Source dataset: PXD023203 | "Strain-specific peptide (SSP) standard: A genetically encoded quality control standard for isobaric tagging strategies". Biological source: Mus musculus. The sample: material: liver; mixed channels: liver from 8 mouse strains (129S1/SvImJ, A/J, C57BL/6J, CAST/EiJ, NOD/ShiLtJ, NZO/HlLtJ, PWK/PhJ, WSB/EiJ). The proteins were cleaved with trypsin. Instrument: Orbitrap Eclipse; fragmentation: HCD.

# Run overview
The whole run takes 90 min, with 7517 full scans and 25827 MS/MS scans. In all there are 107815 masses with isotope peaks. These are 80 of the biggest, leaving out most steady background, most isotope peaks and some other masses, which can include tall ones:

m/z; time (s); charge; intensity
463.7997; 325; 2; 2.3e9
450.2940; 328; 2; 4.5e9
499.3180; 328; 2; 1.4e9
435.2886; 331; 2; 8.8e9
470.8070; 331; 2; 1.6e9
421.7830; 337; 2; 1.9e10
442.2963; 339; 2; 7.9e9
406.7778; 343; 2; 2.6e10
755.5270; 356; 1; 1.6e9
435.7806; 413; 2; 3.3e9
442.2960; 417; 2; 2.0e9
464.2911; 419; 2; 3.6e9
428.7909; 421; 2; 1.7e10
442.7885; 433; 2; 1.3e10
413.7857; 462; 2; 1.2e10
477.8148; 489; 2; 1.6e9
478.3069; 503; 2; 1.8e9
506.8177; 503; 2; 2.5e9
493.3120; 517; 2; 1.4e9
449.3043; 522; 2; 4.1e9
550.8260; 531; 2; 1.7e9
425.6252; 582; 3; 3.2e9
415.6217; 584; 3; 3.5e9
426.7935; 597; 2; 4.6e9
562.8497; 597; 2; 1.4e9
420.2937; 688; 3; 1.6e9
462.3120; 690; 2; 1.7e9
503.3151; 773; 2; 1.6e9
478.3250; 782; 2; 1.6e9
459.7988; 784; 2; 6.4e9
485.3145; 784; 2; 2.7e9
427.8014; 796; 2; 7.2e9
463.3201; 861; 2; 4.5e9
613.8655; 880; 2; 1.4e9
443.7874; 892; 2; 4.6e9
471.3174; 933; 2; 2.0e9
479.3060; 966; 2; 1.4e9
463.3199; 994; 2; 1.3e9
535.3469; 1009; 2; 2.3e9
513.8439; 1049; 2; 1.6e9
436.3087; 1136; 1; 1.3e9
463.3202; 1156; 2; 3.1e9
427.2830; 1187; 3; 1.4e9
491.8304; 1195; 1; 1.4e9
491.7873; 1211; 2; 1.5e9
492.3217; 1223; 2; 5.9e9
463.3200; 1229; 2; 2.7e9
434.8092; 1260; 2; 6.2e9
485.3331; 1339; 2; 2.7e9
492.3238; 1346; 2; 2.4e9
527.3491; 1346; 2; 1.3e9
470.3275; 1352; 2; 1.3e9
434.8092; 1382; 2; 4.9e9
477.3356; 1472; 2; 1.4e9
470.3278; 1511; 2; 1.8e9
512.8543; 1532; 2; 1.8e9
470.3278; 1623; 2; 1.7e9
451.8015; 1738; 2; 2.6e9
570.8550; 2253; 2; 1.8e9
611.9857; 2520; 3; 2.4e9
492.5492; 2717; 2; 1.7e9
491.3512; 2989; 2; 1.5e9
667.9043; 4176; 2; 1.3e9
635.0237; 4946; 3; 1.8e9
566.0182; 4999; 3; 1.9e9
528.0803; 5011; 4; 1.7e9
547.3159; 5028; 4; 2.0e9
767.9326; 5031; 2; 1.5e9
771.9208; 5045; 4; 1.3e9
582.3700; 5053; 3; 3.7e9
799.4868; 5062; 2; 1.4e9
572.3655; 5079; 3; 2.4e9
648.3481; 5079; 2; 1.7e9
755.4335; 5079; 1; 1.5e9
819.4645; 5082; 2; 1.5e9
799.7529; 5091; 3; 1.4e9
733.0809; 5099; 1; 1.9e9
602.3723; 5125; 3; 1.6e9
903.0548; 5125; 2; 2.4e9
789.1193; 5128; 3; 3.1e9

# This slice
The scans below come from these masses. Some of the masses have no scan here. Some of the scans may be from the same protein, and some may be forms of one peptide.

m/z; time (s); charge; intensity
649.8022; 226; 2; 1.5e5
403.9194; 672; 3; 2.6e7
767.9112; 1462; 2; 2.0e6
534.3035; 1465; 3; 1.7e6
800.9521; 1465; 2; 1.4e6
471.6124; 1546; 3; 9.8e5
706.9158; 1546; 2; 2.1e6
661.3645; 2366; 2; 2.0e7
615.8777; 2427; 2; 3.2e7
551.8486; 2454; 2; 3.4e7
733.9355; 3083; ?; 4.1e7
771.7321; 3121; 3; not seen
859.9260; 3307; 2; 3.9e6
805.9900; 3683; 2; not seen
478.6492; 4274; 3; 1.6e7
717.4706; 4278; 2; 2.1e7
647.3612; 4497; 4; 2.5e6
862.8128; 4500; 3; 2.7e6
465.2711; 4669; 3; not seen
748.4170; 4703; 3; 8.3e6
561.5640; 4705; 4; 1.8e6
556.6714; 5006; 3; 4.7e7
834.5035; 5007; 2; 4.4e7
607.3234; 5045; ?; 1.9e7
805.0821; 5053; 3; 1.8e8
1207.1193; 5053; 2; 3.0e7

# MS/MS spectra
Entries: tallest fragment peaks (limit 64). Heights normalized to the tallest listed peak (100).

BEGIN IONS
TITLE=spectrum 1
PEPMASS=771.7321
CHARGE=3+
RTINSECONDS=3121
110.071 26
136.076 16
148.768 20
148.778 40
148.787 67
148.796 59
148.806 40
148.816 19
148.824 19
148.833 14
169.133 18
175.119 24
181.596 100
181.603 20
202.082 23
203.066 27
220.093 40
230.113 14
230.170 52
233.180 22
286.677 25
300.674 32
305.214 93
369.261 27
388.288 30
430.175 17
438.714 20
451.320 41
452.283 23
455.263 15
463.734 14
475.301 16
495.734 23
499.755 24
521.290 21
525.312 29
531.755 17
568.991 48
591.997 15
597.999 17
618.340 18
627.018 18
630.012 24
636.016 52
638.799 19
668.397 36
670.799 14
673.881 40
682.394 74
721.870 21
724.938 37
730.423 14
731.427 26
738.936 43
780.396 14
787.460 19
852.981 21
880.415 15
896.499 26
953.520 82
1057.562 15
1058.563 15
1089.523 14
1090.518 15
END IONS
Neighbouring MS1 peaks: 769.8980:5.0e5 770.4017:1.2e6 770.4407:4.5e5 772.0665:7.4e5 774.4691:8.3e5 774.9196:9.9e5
Explained peaks: 220.093: y2 +SN; 369.261: b1++ +[+304.2071]-K[+304.2071]; 475.301: b3++ +PD; 682.394: b6++ +REE; 738.936: b7++ +I; 787.460: b8++ +P; 852.981: b9++ +M; 896.499: b10++ +S; 953.520: b11++ +N; 202.082: y2-H2O; 203.066: y2-NH3; 673.881: b6-NH3++; 730.423: b7-NH3++; 430.175: int PMSN; 305.214: intact tag
Matches: {"[+304.2071]-K[+304.2071]PDREEIPMSNMGSN": "99%"}
Protein: Catenin delta-1 (Ctnnd1, P30999)

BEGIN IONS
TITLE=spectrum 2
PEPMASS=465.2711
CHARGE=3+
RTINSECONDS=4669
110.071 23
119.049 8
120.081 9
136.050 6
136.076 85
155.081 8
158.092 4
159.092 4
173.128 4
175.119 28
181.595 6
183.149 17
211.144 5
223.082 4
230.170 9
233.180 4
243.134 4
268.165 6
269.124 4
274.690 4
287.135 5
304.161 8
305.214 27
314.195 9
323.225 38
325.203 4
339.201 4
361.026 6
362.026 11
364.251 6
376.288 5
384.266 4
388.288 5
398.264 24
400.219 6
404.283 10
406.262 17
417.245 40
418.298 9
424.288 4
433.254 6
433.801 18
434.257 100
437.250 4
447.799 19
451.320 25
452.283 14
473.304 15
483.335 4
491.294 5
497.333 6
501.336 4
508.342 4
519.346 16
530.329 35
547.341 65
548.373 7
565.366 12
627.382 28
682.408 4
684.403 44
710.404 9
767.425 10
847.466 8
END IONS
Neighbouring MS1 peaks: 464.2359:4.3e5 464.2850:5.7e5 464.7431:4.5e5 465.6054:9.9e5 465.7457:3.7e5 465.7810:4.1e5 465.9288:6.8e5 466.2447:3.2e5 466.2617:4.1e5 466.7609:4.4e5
Explained peaks: 175.119: y1 +R; 304.161: y2 +E; 417.245: y3 +L; 530.329: y4 +I; 627.382: y5 +P; 314.195: y5++; 684.403: y6 +G; 847.466: y7 +Y; 434.257: b1 +[+304.2071]-E; 547.341: b2 +I; 710.404: b3 +Y; 767.425: b4 +G; 158.092: y1-NH3; 287.135: y2-NH3; 400.219: y3-NH3; 406.262: a1; 519.346: a2; 682.408: a3; 155.081: int GP; 183.149: int PI-CO; 211.144: int PI; 243.134: int LE; 268.165: int GPI; 136.076: immonium Y; 305.214: intact tag
Matches: {"[+304.2071]-EIYGPILER": "99%"}
Protein: Alpha-aminoadipic semialdehyde synthase, mitochondrial (Aass, Q99K67)

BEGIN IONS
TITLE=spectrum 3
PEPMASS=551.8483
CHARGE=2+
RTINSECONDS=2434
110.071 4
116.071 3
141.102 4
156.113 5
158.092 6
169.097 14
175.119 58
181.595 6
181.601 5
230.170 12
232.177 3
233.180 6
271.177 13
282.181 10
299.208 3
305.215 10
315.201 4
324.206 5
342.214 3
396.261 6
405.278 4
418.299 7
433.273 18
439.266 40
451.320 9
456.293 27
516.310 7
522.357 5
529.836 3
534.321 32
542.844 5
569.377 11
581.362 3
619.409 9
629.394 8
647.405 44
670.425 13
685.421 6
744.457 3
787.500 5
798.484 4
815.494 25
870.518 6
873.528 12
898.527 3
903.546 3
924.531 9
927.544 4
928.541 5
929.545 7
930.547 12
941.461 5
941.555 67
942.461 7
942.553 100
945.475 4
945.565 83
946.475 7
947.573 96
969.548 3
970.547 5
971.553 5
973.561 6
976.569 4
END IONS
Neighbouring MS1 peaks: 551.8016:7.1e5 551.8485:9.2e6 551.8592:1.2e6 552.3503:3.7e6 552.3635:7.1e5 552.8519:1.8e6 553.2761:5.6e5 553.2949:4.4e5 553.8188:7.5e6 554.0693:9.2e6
Explained peaks: 175.119: y1 +R; 456.293: y4 +PAI; 569.377: y5 +L; 670.425: y6 +T; 433.273: b1 +[+304.2071]-Q; 534.321: b2 +T; 647.405: b3 +L; 744.457: b4 +P; 815.494: b5 +A; 158.092: y1-NH3; 271.177: y2-NH3; 342.214: y3-NH3; 439.266: y4-NH3; 516.310: b2-H2O; 629.394: b3-H2O; 405.278: a1; 619.409: a3; 787.500: a5; 542.844: p-H2O++; 282.181: int LPA; 305.215: intact tag
Matches: {"[+304.2071]-QTLPAIR": "99%"}
Protein: Formimidoyltransferase-cyclodeaminase (Ftcd, Q91XD4)

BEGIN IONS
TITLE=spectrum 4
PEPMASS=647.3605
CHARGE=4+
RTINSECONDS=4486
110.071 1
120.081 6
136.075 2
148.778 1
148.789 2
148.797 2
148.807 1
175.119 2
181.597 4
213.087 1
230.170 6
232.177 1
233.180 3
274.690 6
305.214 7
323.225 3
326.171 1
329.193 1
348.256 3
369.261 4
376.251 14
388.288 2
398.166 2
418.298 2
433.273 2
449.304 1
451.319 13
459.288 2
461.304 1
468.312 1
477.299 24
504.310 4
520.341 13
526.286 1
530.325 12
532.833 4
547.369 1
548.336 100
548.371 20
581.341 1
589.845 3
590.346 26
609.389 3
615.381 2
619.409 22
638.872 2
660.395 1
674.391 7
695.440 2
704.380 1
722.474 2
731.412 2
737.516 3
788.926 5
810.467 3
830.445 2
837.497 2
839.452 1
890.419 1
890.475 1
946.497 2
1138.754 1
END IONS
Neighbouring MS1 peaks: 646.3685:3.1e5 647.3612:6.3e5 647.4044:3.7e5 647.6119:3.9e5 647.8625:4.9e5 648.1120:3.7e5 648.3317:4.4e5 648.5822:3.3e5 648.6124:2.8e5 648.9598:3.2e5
Explained peaks: 451.319: y1 +K[+304.2071]; 548.371: y2 +P; 274.690: y2++; 695.440: y3 +F; 810.467: y4 +D; 704.380: y10++; 737.516: b1 +[+304.2071]-K[+304.2071]; 369.261: b1++; 468.312: b3++ +PT; 532.833: b4++ +E; 590.346: b5++ +D; 638.872: b6++ +P; 674.391: b7++ +A; 731.412: b8++ +N; 788.926: b9++ +D; 839.452: b10++ +T; 946.497: b12++ +VD; 581.341: b5-H2O++; 830.445: b10-H2O++; 398.166: int DPAN; 120.081: immonium F; 305.214: intact tag
Matches: {"[+304.2071]-K[+304.2071]PTEDPANDTVDFPK[+304.2071]": "99%"}
Protein: Catenin delta-1 (Ctnnd1, P30999)

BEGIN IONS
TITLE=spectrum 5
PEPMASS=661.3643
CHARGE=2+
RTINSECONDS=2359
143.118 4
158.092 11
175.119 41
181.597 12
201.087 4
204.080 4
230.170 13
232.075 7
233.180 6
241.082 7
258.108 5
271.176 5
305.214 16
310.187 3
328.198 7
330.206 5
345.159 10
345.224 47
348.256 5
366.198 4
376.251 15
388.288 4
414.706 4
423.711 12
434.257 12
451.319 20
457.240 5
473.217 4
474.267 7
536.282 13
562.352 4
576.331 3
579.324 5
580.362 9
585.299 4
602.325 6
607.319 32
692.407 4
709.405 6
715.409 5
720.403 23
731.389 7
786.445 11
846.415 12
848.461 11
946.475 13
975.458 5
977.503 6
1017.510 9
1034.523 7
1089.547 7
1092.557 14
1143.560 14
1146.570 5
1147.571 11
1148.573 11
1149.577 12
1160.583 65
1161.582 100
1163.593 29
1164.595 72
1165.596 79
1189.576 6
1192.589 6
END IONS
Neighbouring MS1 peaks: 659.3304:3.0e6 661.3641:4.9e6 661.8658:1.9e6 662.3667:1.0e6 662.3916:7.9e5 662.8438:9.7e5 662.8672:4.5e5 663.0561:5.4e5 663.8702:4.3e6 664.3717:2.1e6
Explained peaks: 175.119: y1 +R; 345.224: y3 +GL; 474.267: y4 +E; 602.325: y5 +Q; 715.409: y6 +L; 786.445: y7 +A; 946.475: y8 +C[+57.0215]; 376.251: b1 +[+304.2071]-A; 536.282: b2 +C[+57.0215]; 607.319: b3 +A; 720.403: b4 +L; 848.461: b5 +Q; 977.503: b6 +E; 1034.523: b7 +G; 158.092: y1-NH3; 271.176: y2-NH3; 328.198: y3-NH3; 457.240: y4-NH3; 585.299: y5-NH3; 348.256: a1; 579.324: a3; 692.407: a4; 345.159: int C[+57.0215]AL; 473.217: int C[+57.0215]ALQ; 305.214: intact tag
Matches: {"[+304.2071]-AC[+57.0215]ALQEGLR": "99%"}
Protein: Formimidoyltransferase-cyclodeaminase (Ftcd, Q91XD4)

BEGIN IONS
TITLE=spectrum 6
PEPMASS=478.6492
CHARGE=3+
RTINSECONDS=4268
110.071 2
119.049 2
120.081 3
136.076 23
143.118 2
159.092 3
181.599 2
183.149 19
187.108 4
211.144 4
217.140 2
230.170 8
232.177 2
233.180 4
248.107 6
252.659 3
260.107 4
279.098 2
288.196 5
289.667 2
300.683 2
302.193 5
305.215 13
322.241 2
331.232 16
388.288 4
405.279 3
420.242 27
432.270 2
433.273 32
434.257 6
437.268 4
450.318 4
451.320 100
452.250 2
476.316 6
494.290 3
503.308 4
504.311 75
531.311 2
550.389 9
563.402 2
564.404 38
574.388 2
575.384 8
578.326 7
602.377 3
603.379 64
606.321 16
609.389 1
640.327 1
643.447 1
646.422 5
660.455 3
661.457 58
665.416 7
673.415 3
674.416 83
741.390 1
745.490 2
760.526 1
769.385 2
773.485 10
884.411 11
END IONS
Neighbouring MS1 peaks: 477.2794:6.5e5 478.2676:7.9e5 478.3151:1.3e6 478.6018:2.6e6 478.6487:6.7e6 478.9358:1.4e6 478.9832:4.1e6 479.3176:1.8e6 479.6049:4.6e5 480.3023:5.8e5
Explained peaks: 451.320: y1 +K[+304.2071]; 564.404: y2 +L; 661.457: y3 +P; 331.232: y3++; 760.526: y4 +V; 433.273: b1 +[+304.2071]-Q; 504.311: b2 +A; 603.379: b3 +V; 674.416: b4 +A; 773.485: b5 +V; 643.447: y3-H2O; 405.279: a1; 476.316: a2; 575.384: a3; 646.422: a4; 745.490: a5; 183.149: int PL-CO; 211.144: int PL; 305.215: intact tag
Matches: {"[+304.2071]-QAVAVPLK[+304.2071]": "99%"}
Protein: Formimidoyltransferase-cyclodeaminase (Ftcd, Q91XD4)

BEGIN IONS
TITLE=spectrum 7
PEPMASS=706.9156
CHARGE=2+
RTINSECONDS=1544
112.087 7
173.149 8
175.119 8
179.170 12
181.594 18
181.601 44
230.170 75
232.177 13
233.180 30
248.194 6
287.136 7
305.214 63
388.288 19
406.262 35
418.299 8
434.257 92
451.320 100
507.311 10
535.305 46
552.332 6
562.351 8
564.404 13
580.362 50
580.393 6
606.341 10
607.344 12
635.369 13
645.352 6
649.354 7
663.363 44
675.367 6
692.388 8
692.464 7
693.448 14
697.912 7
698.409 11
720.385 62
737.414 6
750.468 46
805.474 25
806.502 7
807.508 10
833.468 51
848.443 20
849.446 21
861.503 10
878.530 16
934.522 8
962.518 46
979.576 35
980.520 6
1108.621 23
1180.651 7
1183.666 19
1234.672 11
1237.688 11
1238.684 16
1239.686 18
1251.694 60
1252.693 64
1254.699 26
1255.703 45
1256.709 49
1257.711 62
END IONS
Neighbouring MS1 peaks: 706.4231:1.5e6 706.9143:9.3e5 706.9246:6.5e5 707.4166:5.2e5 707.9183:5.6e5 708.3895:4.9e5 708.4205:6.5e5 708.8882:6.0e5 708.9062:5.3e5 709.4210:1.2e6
Explained peaks: 451.320: y1 +K[+304.2071]; 580.362: y2 +E; 693.448: y3 +I; 750.468: y4 +G; 878.530: y5 +Q; 979.576: y6 +T; 434.257: b1 +[+304.2071]-E; 535.305: b2 +T; 663.363: b3 +Q; 720.385: b4 +G; 833.468: b5 +I; 962.518: b6 +E; 562.351: y2-H2O; 861.503: y5-NH3; 645.352: b3-H2O; 406.262: a1; 507.311: a2; 635.369: a3; 692.388: a4; 805.474: a5; 934.522: a6; 697.912: p-H2O++; 698.409: p-NH3++; 287.136: int TQG; 305.214: intact tag
Matches: {"[+304.2071]-ETQGIEK[+304.2071]": "99%"}
Protein: Catenin delta-1 (Ctnnd1, P30999)
Further peaks fit a co-eluting peptide: [+304.2071]-ETANQLK[+304.2071]/2 at m/z 706.42, with 564.404: y2; 606.341: b3; 692.464: y3; 806.502: y4; 848.443: b5

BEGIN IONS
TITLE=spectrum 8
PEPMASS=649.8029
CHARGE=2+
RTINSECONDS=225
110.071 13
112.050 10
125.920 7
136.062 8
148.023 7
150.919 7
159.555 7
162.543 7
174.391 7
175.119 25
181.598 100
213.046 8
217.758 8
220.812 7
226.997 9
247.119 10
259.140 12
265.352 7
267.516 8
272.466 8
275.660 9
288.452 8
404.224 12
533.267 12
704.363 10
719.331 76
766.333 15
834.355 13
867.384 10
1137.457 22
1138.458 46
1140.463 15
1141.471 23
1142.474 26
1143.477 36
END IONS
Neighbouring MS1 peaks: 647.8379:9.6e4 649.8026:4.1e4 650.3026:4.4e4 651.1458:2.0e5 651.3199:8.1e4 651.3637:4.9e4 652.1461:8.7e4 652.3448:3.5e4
Explained peaks: 175.119: y1 +R; 404.224: y3 +QT; 533.267: y4 +E; 719.331: y6 +GE; 834.355: y7 +D; 766.333: b4; 259.140: y2-NH3
Matches: {"[+304.2071]-C[+57.0215]DGEEQTR": "85%"}
Protein: NIF3-like protein 1 (Nif3l1, Q9EQ80)

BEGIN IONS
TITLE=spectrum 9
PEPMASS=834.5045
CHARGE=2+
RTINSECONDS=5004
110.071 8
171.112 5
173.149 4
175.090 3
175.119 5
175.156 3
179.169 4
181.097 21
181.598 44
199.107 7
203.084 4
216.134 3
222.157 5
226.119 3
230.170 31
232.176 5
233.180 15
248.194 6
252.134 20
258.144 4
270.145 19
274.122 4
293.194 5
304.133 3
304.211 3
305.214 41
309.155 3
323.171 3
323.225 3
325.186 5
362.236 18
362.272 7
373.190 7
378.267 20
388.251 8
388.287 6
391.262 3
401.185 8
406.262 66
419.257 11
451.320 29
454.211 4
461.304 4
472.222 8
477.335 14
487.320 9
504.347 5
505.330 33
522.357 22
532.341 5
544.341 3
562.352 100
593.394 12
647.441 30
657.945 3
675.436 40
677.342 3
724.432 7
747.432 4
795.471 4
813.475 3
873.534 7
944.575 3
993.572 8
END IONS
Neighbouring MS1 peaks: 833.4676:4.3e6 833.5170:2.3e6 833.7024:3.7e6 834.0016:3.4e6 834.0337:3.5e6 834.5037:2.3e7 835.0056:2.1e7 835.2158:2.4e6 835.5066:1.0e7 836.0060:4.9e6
Explained peaks: 451.320: y1 +K[+304.2071]; 522.357: y2 +A; 593.394: y3 +A; 724.432: y4 +M; 795.471: y5 +A; 993.572: y7 +PT; 406.262: b1 +[+304.2071]-T; 505.330: b2 +V; 562.352: b3 +G; 675.436: b4 +L; 873.534: b6 +PT; 944.575: b7 +A; 504.347: y2-H2O; 487.320: b2-H2O; 544.341: b3-H2O; 378.267: a1; 477.335: a2; 647.441: a4; 171.112: int GL; 175.090: int AM-CO; 181.097: int PT-H2O; 199.107: int PT; 203.084: int AM; 252.134: int PTA-H2O; 270.145: int PTA; 274.122: int AMA; 304.133: int TAM; 401.185: int PTAM; 472.222: int PTAMA; 305.214: intact tag
Matches: {"[+304.2071]-TVGLPTAMAAK[+304.2071]": "99%"}
Protein: Alpha-aminoadipic semialdehyde synthase, mitochondrial (Aass, Q99K67)

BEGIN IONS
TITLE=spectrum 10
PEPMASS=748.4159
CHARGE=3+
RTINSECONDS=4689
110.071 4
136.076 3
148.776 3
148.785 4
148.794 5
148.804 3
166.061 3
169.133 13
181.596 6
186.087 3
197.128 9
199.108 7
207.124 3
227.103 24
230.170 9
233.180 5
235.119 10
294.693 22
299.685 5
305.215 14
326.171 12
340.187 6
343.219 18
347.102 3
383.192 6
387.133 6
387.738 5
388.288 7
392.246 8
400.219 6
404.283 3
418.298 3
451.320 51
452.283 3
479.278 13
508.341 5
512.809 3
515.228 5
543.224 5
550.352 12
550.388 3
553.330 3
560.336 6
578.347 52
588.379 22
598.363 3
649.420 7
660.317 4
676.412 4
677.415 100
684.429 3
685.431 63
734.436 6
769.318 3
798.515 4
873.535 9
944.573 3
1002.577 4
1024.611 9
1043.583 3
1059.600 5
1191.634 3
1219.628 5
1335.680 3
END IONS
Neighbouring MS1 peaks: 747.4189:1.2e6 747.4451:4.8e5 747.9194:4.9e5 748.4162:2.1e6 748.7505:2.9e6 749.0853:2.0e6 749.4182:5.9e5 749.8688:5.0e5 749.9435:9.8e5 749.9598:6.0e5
Explained peaks: 451.320: y1 +K[+304.2071]; 588.379: y2 +H; 294.693: y2++; 685.431: y3 +P; 343.219: y3++; 798.515: y4 +L; 1024.611: y6 +PE; 512.809: y6++; 392.246: b1 +[+304.2071]-S; 479.278: b2 +S; 578.347: b3 +V; 677.415: b4 +V; 873.535: b6 +PV; 1002.577: b7 +E; 1059.600: b8 +G; 1219.628: b9 +C[+57.0215]; 560.336: b3-H2O; 550.352: a3; 649.420: a4; 1191.634: a9; 169.133: int VP-CO; 197.128: int VP; 199.108: int PE-CO; 207.124: int PH-CO; 227.103: int PE; 235.119: int PH; 326.171: int PVE; 340.187: int PEL; 347.102: int EGC[+57.0215]; 383.192: int PVEG; 387.133: int C[+57.0215]PE; 543.224: int PVEGC[+57.0215]; 110.071: immonium H; 305.215: intact tag
Matches: {"[+304.2071]-SSVVPVEGC[+57.0215]PELPHK[+304.2071]": "99%"}
Protein: Alpha-aminoadipic semialdehyde synthase, mitochondrial (Aass, Q99K67)

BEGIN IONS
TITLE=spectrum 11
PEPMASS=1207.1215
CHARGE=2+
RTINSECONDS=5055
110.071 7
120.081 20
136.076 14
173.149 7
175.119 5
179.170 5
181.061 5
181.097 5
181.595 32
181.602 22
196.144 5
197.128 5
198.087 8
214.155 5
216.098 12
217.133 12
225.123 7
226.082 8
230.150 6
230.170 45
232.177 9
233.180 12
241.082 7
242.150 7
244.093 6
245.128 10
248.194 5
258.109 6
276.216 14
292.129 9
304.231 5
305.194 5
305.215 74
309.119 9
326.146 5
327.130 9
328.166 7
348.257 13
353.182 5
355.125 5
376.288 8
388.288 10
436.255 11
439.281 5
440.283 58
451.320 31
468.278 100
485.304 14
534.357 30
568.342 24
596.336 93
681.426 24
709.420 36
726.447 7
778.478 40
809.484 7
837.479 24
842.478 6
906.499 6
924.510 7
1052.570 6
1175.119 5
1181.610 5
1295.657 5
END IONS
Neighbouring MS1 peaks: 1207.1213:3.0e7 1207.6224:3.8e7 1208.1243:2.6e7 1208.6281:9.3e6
Explained peaks: 451.320: y1 +K[+304.2071]; 842.478: y4 +PFM[+15.9949]; 468.278: b1 +[+304.2071]-Y; 596.336: b2 +Q; 709.420: b3 +L; 837.479: b4 +Q; 924.510: b5 +S; 1052.570: b6 +Q; 1181.610: b7 +E; 1295.657: b8 +N; 534.357: y2-CH4SO; 778.478: y4-CH4SO; 906.499: b5-H2O; 440.283: a1; 568.342: a2; 681.426: a3; 809.484: a4; 1175.119: p-CH4SO++; 198.087: int QS-H2O; 214.155: int QL-CO; 216.098: int QS; 217.133: int PF-CO; 226.082: int EN-H2O; 242.150: int QL; 244.093: int EN; 245.128: int PF; 258.109: int QE; 120.081: immonium F; 136.076: immonium Y; 305.215: intact tag
Matches: {"[+304.2071]-YQLQSQENFEPFM[+15.9949]K[+304.2071]": "99%"}
Protein: Fatty acid-binding protein, liver (Fabp1, P12710)

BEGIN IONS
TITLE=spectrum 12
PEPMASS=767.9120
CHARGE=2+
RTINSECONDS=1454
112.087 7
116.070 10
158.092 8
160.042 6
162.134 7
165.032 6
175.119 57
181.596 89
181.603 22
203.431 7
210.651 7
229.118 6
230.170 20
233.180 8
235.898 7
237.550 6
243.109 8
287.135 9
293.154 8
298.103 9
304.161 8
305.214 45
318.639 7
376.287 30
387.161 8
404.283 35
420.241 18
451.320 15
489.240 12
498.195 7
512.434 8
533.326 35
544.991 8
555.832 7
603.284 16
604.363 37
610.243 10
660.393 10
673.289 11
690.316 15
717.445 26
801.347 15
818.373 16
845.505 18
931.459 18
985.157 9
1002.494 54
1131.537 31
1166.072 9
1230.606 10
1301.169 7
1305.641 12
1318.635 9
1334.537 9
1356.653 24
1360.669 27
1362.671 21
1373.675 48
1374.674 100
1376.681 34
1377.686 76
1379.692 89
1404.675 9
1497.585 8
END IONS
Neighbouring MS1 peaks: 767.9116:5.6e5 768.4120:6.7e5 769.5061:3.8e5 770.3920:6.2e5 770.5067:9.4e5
Explained peaks: 175.119: y1 +R; 304.161: y2 +E; 489.240: y4 +GQ; 603.284: y6 +GG; 690.316: y7 +S; 818.373: y8 +Q; 931.459: y9 +L; 1002.494: y10 +A; 1131.537: y11 +E; 404.283: b1 +[+304.2071]-V; 533.326: b2 +E; 604.363: b3 +A; 717.445: b4 +L; 845.505: b5 +Q; 158.092: y1-NH3; 287.135: y2-NH3; 673.289: y7-NH3; 801.347: y8-NH3; 376.287: a1; 243.109: int GGQ; 112.087: immonium R-NH3; 305.214: intact tag
Matches: {"[+304.2071]-VEALQSGGGQER": "99%"}
Protein: Cysteine desulfurase (Nfs1, Q9Z1J3)

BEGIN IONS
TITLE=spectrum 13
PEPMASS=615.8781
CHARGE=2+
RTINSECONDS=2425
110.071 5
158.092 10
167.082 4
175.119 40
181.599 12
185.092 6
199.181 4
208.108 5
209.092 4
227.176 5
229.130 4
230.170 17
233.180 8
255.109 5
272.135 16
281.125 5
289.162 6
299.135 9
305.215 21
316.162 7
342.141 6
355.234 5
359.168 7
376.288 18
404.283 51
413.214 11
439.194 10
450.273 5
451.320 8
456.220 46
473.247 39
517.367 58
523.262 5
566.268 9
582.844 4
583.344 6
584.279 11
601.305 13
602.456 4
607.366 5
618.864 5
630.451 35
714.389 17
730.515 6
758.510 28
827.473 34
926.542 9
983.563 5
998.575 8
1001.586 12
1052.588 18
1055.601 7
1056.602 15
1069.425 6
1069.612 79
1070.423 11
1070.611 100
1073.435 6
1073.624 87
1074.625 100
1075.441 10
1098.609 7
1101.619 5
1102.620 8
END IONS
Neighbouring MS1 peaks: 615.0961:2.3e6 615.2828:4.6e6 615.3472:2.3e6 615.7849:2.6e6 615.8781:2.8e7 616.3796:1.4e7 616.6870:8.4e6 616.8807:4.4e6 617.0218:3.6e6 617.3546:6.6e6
Explained peaks: 175.119: y1 +R; 289.162: y2 +N; 473.247: y4 +PS; 601.305: y5 +Q; 714.389: y6 +I; 827.473: y7 +L; 404.283: b1 +[+304.2071]-V; 517.367: b2 +L; 630.451: b3 +I; 758.510: b4 +Q; 158.092: y1-NH3; 272.135: y2-NH3; 359.168: y3-NH3; 456.220: y4-NH3; 584.279: y5-NH3; 376.288: a1; 602.456: a3; 730.515: a4; 607.366: p-NH3++; 281.125: int PSN-H2O; 299.135: int PSN; 355.234: int LIQ; 305.215: intact tag
Matches: {"[+304.2071]-VLIQPSNR": "99%"}
Protein: Alpha-aminoadipic semialdehyde synthase, mitochondrial (Aass, Q99K67)

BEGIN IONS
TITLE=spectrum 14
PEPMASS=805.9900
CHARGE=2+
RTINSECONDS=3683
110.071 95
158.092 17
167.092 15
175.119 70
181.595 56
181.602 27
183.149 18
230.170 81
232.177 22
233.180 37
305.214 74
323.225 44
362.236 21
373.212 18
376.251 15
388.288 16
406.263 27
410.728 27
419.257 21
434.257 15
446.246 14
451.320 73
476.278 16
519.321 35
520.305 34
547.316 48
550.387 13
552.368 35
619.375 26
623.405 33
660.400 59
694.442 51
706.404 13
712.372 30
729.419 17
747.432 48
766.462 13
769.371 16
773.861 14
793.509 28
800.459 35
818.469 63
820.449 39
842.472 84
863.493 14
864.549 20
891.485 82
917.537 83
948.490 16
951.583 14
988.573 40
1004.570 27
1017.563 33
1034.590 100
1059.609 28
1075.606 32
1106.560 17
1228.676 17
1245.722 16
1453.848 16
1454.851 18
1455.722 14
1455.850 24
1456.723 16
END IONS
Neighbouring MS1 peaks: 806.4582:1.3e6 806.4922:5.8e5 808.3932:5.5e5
Explained peaks: 451.320: y1 +K[+304.2071]; 552.368: y2 +T; 623.405: y3 +A; 694.442: y4 +A; 793.509: y5 +V; 864.549: y6 +A; 951.583: y7 +S; 362.236: b1 +[+304.2071]-G; 419.257: b2 +G; 476.278: b3 +G; 547.316: b4 +A; 660.400: b5 +L; 747.432: b6 +S; 818.469: b7 +A; 917.537: b8 +V; 988.573: b9 +A; 1059.609: b10 +A; 729.419: b6-H2O; 800.459: b7-H2O; 519.321: a4; 305.214: intact tag
Matches: {"[+304.2071]-GGGALSAVAATK[+304.2071]": "99%"}
Protein: Signal recognition particle subunit SRP54 (Srp54, P14576)

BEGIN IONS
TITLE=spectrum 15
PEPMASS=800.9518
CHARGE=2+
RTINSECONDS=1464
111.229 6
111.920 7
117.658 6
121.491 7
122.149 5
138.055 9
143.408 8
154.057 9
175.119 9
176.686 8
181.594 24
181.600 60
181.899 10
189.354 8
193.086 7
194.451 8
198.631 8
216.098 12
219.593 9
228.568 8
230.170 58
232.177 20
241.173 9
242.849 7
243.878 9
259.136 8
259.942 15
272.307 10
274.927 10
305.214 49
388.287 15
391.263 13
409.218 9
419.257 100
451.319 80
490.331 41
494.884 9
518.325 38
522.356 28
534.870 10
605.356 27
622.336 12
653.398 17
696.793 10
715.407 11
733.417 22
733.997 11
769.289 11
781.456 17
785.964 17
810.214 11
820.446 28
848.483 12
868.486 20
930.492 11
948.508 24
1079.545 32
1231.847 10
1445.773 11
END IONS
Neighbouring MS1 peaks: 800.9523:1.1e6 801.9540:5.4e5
Explained peaks: 451.319: y1 +K[+304.2071]; 522.356: y2 +A; 653.398: y3 +M; 781.456: y4 +Q; 868.486: y5 +S; 419.257: b1 +[+304.2071]-N; 518.325: b2 +V; 605.356: b3 +S; 733.417: b4 +Q; 820.446: b5 +S; 948.508: b6 +Q; 1079.545: b7 +M; 715.407: b4-H2O; 930.492: b6-H2O; 391.263: a1; 490.331: a2; 216.098: int SQ; 305.214: intact tag
Matches: {"[+304.2071]-NVSQSQMAK[+304.2071]": "99%"}
Protein: Signal recognition particle subunit SRP54 (Srp54, P14576)

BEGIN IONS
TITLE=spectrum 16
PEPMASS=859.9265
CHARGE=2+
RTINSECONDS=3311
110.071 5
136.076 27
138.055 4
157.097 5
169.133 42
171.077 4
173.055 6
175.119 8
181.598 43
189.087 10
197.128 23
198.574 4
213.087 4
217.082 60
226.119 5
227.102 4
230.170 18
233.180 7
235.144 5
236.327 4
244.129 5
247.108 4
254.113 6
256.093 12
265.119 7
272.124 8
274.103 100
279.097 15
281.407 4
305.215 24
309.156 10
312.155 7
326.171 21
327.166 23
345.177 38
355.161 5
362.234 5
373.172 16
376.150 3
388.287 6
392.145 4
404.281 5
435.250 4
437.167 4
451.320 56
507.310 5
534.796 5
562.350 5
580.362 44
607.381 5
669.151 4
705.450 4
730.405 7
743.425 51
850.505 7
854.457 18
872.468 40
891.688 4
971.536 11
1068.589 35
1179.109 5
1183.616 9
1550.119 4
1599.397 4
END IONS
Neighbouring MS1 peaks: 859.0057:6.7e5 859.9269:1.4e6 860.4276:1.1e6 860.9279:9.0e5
Explained peaks: 451.320: y1 +K[+304.2071]; 580.362: y2 +E; 743.425: y3 +Y; 872.468: y4 +E; 971.536: y5 +V; 1068.589: y6 +P; 534.796: y6++; 1183.616: y7 +D; 217.082: b2 +TD; 274.103: b3 +G; 373.172: b4 +V; 562.350: y2-H2O; 854.457: y4-H2O; 256.093: b3-H2O; 355.161: b4-H2O; 189.087: a2; 345.177: a4; 157.097: int GV; 169.133: int PV-CO; 173.055: int DG; 197.128: int PV; 213.087: int DP; 272.124: int DGV; 279.097: int YD; 312.155: int DPV; 326.171: int PVE; 376.150: int YDP; 136.076: immonium Y; 305.215: intact tag
Matches: {"TDGVYDPVEYEK[+304.2071]": "99%"}
Protein: Alpha-aminoadipic semialdehyde synthase, mitochondrial (Aass, Q99K67)

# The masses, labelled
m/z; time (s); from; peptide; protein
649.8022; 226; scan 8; [+304.2071]-C[+57.0215]DGEEQTR; Nif3l1
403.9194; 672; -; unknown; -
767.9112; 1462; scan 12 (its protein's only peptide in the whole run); [+304.2071]-VEALQSGGGQER; Nfs1 (rests on one peptide)
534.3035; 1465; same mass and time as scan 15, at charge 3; [+304.2071]-NVSQSQMAK[+304.2071]; Srp54
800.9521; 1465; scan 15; [+304.2071]-NVSQSQMAK[+304.2071]; Srp54
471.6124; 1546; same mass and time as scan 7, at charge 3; [+304.2071]-ETQGIEK[+304.2071]; Ctnnd1
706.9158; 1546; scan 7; [+304.2071]-ETQGIEK[+304.2071]; Ctnnd1
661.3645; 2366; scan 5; [+304.2071]-AC[+57.0215]ALQEGLR; Ftcd
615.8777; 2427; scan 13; [+304.2071]-VLIQPSNR; Aass
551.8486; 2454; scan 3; [+304.2071]-QTLPAIR; Ftcd
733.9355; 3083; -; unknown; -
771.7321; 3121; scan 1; [+304.2071]-K[+304.2071]PDREEIPMSNMGSN; Ctnnd1
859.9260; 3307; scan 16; TDGVYDPVEYEK[+304.2071]; Aass
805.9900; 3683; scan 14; [+304.2071]-GGGALSAVAATK[+304.2071]; Srp54
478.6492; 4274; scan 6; [+304.2071]-QAVAVPLK[+304.2071]; Ftcd
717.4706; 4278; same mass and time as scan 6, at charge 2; [+304.2071]-QAVAVPLK[+304.2071]; Ftcd
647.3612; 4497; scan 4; [+304.2071]-K[+304.2071]PTEDPANDTVDFPK[+304.2071]; Ctnnd1
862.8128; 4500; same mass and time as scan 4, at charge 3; [+304.2071]-K[+304.2071]PTEDPANDTVDFPK[+304.2071]; Ctnnd1
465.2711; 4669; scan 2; [+304.2071]-EIYGPILER; Aass
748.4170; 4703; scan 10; [+304.2071]-SSVVPVEGC[+57.0215]PELPHK[+304.2071]; Aass
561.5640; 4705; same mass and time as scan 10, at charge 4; [+304.2071]-SSVVPVEGC[+57.0215]PELPHK[+304.2071]; Aass
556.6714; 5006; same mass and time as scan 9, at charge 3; [+304.2071]-TVGLPTAMAAK[+304.2071]; Aass
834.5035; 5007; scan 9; [+304.2071]-TVGLPTAMAAK[+304.2071]; Aass
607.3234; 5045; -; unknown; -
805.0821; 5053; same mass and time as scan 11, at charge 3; [+304.2071]-YQLQSQENFEPFM[+15.9949]K[+304.2071]; Fabp1
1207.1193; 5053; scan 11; [+304.2071]-YQLQSQENFEPFM[+15.9949]K[+304.2071]; Fabp1

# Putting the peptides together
- Scans 1, 4 and 7: 3 peptides of Catenin delta-1 (Ctnnd1, P30999). These scans cover residues 634-648, 798-804 and 882-896 of its 938 residues.
- Scans 2, 9, 10, 13 and 16: 5 peptides of Alpha-aminoadipic semialdehyde synthase, mitochondrial (Aass, Q99K67). These scans cover residues 57-64, 275-286, 334-348, 873-883 and 902-910 of its 926 residues.
- Scans 3, 5 and 6: 3 peptides of Formimidoyltransferase-cyclodeaminase (Ftcd, Q91XD4). These scans cover residues 136-142 and 437-453 of its 541 residues.
- Scans 14 and 15: 2 peptides of Signal recognition particle subunit SRP54 (Srp54, P14576). These scans cover residues 256-267 and 449-457 of its 504 residues.